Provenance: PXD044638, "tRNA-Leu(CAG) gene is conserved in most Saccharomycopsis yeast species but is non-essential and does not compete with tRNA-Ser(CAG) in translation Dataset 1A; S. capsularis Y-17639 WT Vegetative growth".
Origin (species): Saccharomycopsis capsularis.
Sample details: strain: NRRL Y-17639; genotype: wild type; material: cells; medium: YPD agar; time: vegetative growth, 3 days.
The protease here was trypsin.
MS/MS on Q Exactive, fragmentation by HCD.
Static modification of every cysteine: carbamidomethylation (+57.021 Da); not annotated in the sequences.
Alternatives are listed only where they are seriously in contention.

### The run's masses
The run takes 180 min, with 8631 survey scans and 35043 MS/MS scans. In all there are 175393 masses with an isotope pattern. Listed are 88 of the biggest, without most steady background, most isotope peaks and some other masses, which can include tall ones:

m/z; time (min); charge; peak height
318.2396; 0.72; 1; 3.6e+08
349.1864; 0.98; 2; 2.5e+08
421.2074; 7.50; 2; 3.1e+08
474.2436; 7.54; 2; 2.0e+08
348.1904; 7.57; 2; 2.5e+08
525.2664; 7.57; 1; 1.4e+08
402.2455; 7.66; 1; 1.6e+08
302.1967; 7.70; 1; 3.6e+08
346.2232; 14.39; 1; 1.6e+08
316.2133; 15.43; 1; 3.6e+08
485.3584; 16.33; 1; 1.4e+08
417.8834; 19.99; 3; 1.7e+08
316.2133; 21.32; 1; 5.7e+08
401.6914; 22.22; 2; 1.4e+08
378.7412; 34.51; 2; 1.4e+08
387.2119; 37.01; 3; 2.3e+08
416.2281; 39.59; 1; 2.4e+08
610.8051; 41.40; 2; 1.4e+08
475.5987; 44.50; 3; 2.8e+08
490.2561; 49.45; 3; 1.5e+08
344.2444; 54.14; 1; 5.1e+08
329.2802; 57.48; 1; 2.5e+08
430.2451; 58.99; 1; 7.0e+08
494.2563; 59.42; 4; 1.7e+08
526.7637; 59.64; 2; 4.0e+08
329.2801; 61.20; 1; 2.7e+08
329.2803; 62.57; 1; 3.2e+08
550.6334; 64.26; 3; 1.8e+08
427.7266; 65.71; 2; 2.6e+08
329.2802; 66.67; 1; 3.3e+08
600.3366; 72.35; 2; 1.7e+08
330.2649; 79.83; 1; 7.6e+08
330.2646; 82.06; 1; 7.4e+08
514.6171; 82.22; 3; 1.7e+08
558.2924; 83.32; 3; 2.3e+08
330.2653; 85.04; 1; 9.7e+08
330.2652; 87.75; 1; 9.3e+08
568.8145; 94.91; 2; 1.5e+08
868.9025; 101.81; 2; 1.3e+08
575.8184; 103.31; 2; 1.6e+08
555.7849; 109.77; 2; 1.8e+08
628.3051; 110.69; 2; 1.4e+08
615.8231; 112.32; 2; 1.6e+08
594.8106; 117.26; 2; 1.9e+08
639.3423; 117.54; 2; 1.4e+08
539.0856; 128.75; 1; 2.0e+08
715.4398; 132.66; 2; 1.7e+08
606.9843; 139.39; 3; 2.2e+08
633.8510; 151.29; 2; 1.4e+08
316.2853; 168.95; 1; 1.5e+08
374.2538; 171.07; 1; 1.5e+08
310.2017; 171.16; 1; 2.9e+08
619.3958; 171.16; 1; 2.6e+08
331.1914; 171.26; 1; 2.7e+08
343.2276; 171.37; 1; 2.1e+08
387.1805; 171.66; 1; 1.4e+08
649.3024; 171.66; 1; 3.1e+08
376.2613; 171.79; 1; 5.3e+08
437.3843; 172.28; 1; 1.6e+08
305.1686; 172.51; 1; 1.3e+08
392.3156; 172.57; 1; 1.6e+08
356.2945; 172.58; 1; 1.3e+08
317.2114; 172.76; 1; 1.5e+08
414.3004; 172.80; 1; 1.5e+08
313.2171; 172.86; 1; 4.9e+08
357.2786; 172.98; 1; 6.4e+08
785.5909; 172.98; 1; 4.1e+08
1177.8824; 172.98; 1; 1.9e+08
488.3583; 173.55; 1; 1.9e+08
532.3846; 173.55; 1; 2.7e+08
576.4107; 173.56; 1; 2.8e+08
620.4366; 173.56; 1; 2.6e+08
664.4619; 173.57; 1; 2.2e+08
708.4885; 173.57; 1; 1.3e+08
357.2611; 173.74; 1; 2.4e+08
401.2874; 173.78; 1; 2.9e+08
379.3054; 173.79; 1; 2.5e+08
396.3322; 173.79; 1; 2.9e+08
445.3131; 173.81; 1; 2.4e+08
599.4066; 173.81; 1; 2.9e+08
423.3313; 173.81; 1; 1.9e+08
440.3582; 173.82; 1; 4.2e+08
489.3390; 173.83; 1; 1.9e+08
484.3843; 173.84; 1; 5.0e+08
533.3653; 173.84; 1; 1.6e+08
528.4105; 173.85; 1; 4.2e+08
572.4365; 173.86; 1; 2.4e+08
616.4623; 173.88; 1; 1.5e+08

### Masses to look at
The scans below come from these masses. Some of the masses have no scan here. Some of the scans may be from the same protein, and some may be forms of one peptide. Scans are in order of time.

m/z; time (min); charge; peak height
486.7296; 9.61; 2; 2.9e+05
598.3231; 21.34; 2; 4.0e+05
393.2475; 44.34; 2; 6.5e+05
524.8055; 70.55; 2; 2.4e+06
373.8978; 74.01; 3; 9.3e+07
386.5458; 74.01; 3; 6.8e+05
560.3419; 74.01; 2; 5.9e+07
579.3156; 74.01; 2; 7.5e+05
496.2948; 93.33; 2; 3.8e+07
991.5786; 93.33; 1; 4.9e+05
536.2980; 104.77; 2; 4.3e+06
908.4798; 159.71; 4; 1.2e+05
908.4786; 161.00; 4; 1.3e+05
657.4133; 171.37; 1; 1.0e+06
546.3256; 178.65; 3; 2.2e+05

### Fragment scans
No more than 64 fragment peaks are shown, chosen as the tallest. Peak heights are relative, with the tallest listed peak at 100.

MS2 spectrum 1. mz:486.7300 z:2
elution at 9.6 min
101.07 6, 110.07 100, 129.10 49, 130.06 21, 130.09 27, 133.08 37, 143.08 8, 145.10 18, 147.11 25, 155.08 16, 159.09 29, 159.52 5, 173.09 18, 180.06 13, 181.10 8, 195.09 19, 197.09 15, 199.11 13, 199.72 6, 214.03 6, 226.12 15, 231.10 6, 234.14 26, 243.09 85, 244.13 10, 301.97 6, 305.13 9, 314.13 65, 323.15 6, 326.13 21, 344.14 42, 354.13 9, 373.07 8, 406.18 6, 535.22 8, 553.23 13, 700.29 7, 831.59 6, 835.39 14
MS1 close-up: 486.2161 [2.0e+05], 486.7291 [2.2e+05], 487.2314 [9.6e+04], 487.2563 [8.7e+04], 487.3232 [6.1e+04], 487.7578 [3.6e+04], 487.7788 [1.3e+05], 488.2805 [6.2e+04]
Peak annotations: 147.11 is y1; 234.14 is y2; 835.39 is y7; 195.09 is b2; 323.15 is b3; 553.23 is b5; 129.10 is y1-18; 130.09 is y1-17; 305.13 is b3-18; 406.18 is b4-18; 535.22 is b5-18; 101.07 is Imm-Q; 110.07 is Imm-H; 159.09 is Imm-W
Match: HGQTEWSK, probability 98%
Source protein: Sedoheptulose-bisphosphatase (DASC09_021850, A0AAV5QK36, Saccharomycopsis crataegensis)

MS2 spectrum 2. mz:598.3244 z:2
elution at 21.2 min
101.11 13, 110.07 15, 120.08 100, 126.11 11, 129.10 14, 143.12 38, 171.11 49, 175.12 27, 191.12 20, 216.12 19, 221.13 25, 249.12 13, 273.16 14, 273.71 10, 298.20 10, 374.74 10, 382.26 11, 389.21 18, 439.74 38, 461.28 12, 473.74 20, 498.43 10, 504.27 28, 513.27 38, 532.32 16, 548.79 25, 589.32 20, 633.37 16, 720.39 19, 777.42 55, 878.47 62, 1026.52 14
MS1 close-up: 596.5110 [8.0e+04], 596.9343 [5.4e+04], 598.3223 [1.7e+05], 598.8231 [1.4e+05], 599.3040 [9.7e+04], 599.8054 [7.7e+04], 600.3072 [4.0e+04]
Peak annotations: 175.12 is y1; 461.28 is y4; 532.32 is y5; 633.37 is y6; 720.39 is y7; 777.42 is y8; 389.21 is y8^2; 878.47 is y9; 439.74 is y9^2; 513.27 is y10^2; 548.79 is y11^2; 171.11 is b2; 504.27 is y10-18^2; 143.12 is a2; 589.32 is prec-18^2; 221.13 is int. FT-28; 249.12 is int. FT; 101.11 is Imm-K; 120.08 is Imm-F
Match: VAFTGSTATGKR, probability 99%
Source protein: Aldehyde dehydrogenase 5, mitochondrial (DASC09_036440, A0AAV5QNR9, Saccharomycopsis crataegensis)

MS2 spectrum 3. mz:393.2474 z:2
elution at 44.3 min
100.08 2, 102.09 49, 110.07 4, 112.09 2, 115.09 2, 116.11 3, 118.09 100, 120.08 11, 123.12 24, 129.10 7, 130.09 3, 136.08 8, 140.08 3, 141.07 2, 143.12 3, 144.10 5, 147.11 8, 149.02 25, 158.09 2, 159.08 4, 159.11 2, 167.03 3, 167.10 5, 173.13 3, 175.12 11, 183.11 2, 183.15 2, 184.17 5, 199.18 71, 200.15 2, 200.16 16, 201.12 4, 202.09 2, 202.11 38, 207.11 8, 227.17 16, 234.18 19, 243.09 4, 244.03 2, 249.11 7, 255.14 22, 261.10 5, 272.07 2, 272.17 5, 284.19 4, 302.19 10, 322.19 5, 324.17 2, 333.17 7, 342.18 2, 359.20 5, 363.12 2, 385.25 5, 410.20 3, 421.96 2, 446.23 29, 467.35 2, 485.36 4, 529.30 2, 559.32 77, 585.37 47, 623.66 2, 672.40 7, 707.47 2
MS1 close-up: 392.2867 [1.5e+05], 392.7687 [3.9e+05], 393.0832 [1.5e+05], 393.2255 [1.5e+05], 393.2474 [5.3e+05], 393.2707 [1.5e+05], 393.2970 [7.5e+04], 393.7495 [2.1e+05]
Peak annotations: 175.12 is y1; 272.17 is y2; 359.20 is y3; 446.23 is y4; 559.32 is y5; 672.40 is y6; 227.17 is b2; 158.09 is y1-17; 255.14 is y2-17; 342.18 is y3-17; 199.18 is a2; 112.09 is Imm-R-17
Match: LIISSPR, probability 95%
Source protein: Sedoheptulose-bisphosphatase (DASC09_021850, A0AAV5QK36, Saccharomycopsis crataegensis)

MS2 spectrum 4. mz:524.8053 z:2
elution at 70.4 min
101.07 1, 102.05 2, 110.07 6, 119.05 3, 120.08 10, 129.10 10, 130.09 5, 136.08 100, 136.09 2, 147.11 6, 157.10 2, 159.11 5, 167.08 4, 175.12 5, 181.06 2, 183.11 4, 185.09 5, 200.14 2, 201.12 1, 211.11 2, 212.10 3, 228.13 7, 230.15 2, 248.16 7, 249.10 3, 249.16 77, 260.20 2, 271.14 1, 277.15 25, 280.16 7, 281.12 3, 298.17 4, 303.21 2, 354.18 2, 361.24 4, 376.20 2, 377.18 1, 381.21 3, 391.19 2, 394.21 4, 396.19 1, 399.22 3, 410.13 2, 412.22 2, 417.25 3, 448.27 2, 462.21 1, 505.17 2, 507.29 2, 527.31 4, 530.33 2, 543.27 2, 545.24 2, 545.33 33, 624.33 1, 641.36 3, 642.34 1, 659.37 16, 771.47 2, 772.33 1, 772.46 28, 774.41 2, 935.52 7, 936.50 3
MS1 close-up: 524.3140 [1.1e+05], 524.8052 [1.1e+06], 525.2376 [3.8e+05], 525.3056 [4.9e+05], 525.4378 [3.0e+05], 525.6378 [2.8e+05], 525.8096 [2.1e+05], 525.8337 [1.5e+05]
Peak annotations: 147.11 is y1; 248.16 is y2; 361.24 is y3; 448.27 is y4; 545.33 is y5; 659.37 is y6; 772.46 is y7; 935.52 is y8; 277.15 is b2; 129.10 is y1-18; 130.09 is y1-17; 230.15 is y2-18; 527.31 is y5-18; 641.36 is y6-18; 642.34 is y6-17; 249.16 is a2; 157.10 is int. PS-28; 167.08 is int. PS-18; 183.11 is int. SL-18; 185.09 is int. PS; 200.14 is int. LN-28; 201.12 is int. SL; 212.10 is int. NP; 228.13 is int. LN; 280.16 is int. PSL-18; 298.17 is int. PSL; 391.19 is int. YLN; 399.22 is int. PSLT; 412.22 is int. LNPS; 136.08 is Imm-Y
Match: LYLNPSLTK, probability 99%
Source protein: Type 1 protein phosphatase-activating protein (DASC09_042630, A0AAV5QQ71, Saccharomycopsis crataegensis)

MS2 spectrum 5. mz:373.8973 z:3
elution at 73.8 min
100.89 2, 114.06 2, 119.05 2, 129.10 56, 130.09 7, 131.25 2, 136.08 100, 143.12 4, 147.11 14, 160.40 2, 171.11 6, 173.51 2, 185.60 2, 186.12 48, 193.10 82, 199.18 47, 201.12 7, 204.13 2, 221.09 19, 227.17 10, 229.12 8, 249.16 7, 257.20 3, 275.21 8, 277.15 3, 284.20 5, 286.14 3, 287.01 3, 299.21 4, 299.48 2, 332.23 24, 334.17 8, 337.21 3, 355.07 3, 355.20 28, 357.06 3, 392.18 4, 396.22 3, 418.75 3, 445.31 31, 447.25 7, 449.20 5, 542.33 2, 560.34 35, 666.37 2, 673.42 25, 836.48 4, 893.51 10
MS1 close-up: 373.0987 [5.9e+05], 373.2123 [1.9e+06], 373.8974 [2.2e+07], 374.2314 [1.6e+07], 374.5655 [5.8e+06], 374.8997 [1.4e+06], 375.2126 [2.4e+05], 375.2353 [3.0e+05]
Peak annotations: 147.11 is y1; 275.21 is y2; 332.23 is y3; 445.31 is y4; 673.42 is y6; 337.21 is y6^2; 836.48 is y7; 418.75 is y7^2; 893.51 is y8; 227.17 is b2; 284.20 is b3; 447.25 is b4; 560.34 is b5; 129.10 is y1-18; 130.09 is y1-17; 257.20 is y2-18; 542.33 is b5-18; 199.18 is a2; 143.12 is int. LG-28; 171.11 is int. LG; 186.12 is int. GK; 193.10 is int. GY-28; 201.12 is int. ID-28; 221.09 is int. GY; 229.12 is int. ID; 249.16 is int. YI-28; 277.15 is int. YI; 286.14 is int. DIG; 299.21 is int. IGK; 334.17 is int. LGY; 392.18 is int. YID; 449.20 is int. GYID; 136.08 is Imm-Y
Match: ILGYIDIGKK, probability 99%
Source protein: Aldehyde dehydrogenase 5, mitochondrial (DASC09_036440, A0AAV5QNR9, Saccharomycopsis crataegensis)

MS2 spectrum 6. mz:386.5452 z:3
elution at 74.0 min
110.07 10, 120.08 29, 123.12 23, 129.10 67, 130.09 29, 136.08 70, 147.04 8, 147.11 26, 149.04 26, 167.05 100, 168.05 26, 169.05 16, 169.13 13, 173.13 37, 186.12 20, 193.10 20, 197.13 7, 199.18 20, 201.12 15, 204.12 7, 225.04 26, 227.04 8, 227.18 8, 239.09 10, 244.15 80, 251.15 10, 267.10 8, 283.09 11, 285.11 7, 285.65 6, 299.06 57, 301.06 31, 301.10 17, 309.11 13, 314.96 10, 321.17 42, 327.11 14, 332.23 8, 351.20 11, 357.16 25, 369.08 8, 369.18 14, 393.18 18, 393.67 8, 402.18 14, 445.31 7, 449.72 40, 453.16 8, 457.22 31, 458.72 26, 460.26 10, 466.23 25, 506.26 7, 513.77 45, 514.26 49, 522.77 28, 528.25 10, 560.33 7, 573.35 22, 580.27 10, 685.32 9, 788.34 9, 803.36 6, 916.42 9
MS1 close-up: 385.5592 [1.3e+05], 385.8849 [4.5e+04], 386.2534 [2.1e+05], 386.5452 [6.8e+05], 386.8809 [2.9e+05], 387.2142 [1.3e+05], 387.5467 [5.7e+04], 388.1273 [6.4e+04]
Relative to scan 5, this peptide measures about 37.94 Da heavier. The peaks in common include that scan's b2, y1, y3 and y4.
Peak annotations: 147.11 is y1; 332.23 is y3; 445.31 is y4; 466.23 is y8^2; 522.77 is y9^2; 227.18 is b2; 506.26 is b9^2; 129.10 is y1-18; 130.09 is y1-17; 580.27 is y5-18; 457.22 is y8-18^2; 513.77 is y9-18^2; 514.26 is y9-17^2; 199.18 is a2; 136.08 is Imm-Y
Match: ILGYIDIGKK and a calcium ion in place of two protons (+37.947 Da), position not fixed by the fragments, probability 90%
Source protein: Aldehyde dehydrogenase 5, mitochondrial (DASC09_036440, A0AAV5QNR9, Saccharomycopsis crataegensis)

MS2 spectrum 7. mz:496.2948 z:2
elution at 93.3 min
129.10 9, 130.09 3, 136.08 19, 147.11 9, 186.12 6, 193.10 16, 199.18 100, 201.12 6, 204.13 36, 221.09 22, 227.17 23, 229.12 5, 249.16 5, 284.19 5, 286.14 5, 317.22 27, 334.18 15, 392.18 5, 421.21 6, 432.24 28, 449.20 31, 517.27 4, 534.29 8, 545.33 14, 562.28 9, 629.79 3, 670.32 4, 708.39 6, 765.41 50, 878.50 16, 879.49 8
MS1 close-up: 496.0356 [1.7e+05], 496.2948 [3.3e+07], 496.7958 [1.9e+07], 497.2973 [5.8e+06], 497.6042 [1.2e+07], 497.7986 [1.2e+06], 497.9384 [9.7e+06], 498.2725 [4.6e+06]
Compared with scan 5, the neutral mass is about 128.10 Da lighter. The peaks in common include scan 5's b2, b3 and y1. Moved by the same mass: scan 5's y3 to 204.13 (y2 here), y4 to 317.22 (y3 here), y6 to 545.33 (y5 here), y7 to 708.39 (y6 here), y8 to 765.41 (y7 here).
Peak annotations: 147.11 is y1; 204.13 is y2; 317.22 is y3; 432.24 is y4; 545.33 is y5; 708.39 is y6; 765.41 is y7; 878.50 is y8; 227.17 is b2; 284.19 is b3; 129.10 is y1-18; 130.09 is y1-17; 186.12 is y2-18; 199.18 is a2; 193.10 is int. GY-28; 201.12 is int. ID-28; 221.09 is int. GY; 229.12 is int. ID; 286.14 is int. DIG; 334.18 is int. LGY; 392.18 is int. YID; 449.20 is int. GYID; 136.08 is Imm-Y
Match: ILGYIDIGK, probability 99%
Source protein: Aldehyde dehydrogenase 5, mitochondrial (DASC09_036440, A0AAV5QNR9, Saccharomycopsis crataegensis)

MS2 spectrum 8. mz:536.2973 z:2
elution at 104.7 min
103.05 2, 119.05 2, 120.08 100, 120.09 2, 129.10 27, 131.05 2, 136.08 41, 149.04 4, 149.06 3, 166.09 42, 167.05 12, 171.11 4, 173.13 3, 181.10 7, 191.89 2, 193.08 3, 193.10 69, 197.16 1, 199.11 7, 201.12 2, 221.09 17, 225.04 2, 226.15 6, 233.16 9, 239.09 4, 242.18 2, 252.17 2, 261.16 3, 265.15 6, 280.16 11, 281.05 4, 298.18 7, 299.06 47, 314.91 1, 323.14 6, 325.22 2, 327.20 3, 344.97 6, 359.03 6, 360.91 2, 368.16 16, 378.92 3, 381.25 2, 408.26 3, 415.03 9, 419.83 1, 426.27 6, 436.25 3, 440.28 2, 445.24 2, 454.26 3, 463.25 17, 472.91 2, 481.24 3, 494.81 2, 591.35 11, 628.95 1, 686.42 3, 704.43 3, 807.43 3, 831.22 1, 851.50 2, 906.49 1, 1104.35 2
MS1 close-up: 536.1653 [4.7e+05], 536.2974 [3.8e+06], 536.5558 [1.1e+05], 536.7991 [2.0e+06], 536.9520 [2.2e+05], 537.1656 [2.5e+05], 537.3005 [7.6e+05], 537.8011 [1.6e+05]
Peak annotations: 166.09 is y1; 265.15 is y2; 463.25 is y4; 591.35 is y5; 704.43 is y6; 851.50 is y7; 221.09 is b2; 368.16 is b3; 481.24 is b4; 807.43 is b7; 445.24 is y4-18; 686.42 is y6-18; 193.10 is a2; 171.11 is int. PT-28; 173.13 is int. TV-28; 181.10 is int. PT-18; 199.11 is int. PT; 201.12 is int. TV; 226.15 is int. KP; 233.16 is int. FI-28; 242.18 is int. IK; 261.16 is int. FI; 280.16 is int. PTV-18; 298.18 is int. PTV; 327.20 is int. KPT; 426.27 is int. KPTV; 440.28 is int. IKPT; 120.08 is Imm-F; 136.08 is Imm-Y
Match: GYFIKPTVF, probability 99%
Source protein: Aldehyde dehydrogenase 5, mitochondrial (DASC09_036440, A0AAV5QNR9, Saccharomycopsis crataegensis)

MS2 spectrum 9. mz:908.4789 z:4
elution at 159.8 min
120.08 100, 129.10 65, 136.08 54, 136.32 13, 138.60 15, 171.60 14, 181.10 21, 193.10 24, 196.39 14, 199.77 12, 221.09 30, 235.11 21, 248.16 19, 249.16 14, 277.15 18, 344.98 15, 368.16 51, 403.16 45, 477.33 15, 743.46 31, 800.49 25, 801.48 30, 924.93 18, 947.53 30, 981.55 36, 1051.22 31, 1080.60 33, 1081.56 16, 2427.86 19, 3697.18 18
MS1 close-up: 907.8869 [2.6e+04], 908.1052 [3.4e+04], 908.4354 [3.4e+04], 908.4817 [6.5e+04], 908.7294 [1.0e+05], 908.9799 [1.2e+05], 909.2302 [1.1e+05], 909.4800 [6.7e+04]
Peak annotations: 248.16 is y2; 743.46 is y7; 800.49 is y8; 981.55 is y17^2; 221.09 is b2; 368.16 is b3; 129.10 is y1-18; 193.10 is a2; 120.08 is Imm-F; 136.08 is Imm-Y
Match: GYFIKPTVFGDVTENM(+15.99)QIVREEIFGPVVSLTK via the M+1 peak, probability 50%; or GYFIKPTVFGDVTEN(+0.98)M(+15.99)QIVREEIFGPVVSLTK, probability 10%
The 1 Da shift has two readings: isotope or deamidation.
Source protein: Aldehyde dehydrogenase 5, mitochondrial (DASC09_036440, A0AAV5QNR9, Saccharomycopsis crataegensis), if the peptide is right

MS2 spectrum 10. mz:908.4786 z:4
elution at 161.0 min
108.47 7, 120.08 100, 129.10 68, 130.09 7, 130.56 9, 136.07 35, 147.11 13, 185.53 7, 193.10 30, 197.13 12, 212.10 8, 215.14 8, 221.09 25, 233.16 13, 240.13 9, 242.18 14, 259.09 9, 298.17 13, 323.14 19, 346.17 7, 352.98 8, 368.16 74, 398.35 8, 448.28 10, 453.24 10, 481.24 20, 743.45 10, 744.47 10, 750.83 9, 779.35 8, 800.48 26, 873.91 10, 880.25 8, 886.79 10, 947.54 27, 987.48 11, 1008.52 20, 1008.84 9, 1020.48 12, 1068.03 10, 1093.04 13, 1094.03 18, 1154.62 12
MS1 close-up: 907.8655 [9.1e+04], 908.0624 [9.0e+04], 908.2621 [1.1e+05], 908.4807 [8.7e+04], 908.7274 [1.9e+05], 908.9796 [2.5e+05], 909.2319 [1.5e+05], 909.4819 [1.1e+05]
Peak annotations: 147.11 is y1; 448.28 is y4; 800.48 is y8; 947.54 is y9; 221.09 is b2; 368.16 is b3; 481.24 is b4; 129.10 is y1-18; 130.09 is y1-17; 1020.48 is b18-17^2; 193.10 is a2; 453.24 is a4; 197.13 is int. PV; 215.14 is int. LT; 242.18 is int. IK; 259.09 is int. EE; 298.17 is int. PTV; 120.08 is Imm-F; 136.07 is Imm-Y
Match: GYFIKPTVFGDVTENM(+15.99)QIVREEIFGPVVSLTK via the M+1 peak, probability 50%
Source protein: Aldehyde dehydrogenase 5, mitochondrial (DASC09_036440, A0AAV5QNR9, Saccharomycopsis crataegensis), if the peptide is right

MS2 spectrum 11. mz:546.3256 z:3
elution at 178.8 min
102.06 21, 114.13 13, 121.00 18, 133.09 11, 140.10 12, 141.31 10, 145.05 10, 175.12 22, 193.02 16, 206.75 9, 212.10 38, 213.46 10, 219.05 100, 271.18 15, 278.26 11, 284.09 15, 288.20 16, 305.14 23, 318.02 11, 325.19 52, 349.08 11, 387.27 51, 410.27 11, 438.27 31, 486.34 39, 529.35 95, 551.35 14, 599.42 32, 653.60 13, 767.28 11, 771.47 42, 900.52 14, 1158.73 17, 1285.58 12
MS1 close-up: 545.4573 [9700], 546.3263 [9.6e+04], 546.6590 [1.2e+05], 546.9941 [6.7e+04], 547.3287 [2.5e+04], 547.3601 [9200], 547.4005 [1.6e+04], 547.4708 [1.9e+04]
Peak annotations: none made
Match: unidentified

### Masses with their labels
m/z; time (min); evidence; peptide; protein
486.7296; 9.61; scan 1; HGQTEWSK; Sedoheptulose-bisphosphatase (A0AAV5QK36)
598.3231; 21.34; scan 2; VAFTGSTATGKR; Aldehyde dehydrogenase 5, mitochondrial (A0AAV5QNR9)
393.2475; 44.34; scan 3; LIISSPR; Sedoheptulose-bisphosphatase (A0AAV5QK36)
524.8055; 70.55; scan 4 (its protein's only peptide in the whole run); LYLNPSLTK; Type 1 protein phosphatase-activating protein (A0AAV5QQ71) (rests on one peptide)
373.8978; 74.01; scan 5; ILGYIDIGKK; Aldehyde dehydrogenase 5, mitochondrial (A0AAV5QNR9)
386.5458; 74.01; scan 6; ILGYIDIGKK + a calcium ion in place of two protons (+37.947 Da) (site open); Aldehyde dehydrogenase 5, mitochondrial (A0AAV5QNR9)
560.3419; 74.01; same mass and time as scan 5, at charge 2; ILGYIDIGKK; Aldehyde dehydrogenase 5, mitochondrial (A0AAV5QNR9)
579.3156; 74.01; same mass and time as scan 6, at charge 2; ILGYIDIGKK with a calcium ion in place of two protons (+37.947 Da) (unlocalised); Aldehyde dehydrogenase 5, mitochondrial (A0AAV5QNR9)
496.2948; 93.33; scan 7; ILGYIDIGK; Aldehyde dehydrogenase 5, mitochondrial (A0AAV5QNR9)
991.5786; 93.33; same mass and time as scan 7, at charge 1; ILGYIDIGK; Aldehyde dehydrogenase 5, mitochondrial (A0AAV5QNR9)
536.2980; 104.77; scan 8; GYFIKPTVF; Aldehyde dehydrogenase 5, mitochondrial (A0AAV5QNR9)
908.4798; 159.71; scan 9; GYFIKPTVFGDVTENM(+15.99)QIVREEIFGPVVSLTK via the M+1 peak (only a guess); Aldehyde dehydrogenase 5, mitochondrial (A0AAV5QNR9), if the peptide is right
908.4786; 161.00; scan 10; GYFIKPTVFGDVTENM(+15.99)QIVREEIFGPVVSLTK via the M+1 peak (uncertain); Aldehyde dehydrogenase 5, mitochondrial (A0AAV5QNR9), if the peptide is right
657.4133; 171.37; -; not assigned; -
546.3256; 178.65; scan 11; not assigned; -

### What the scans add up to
- Scans 1 and 3: 2 peptides of Sedoheptulose-bisphosphatase (DASC09_021850, A0AAV5QK36, Saccharomycopsis crataegensis). These scans cover residues 14-21 and 64-70 of its 248 residues.
- Scans 2, 5, 6, 7 and 8: 4 peptides of Aldehyde dehydrogenase 5, mitochondrial (DASC09_036440, A0AAV5QNR9, Saccharomycopsis crataegensis). These scans cover residues 306-317, 418-427 and 443-451 of its 572 residues. Scans 9 and 10 may belong here too.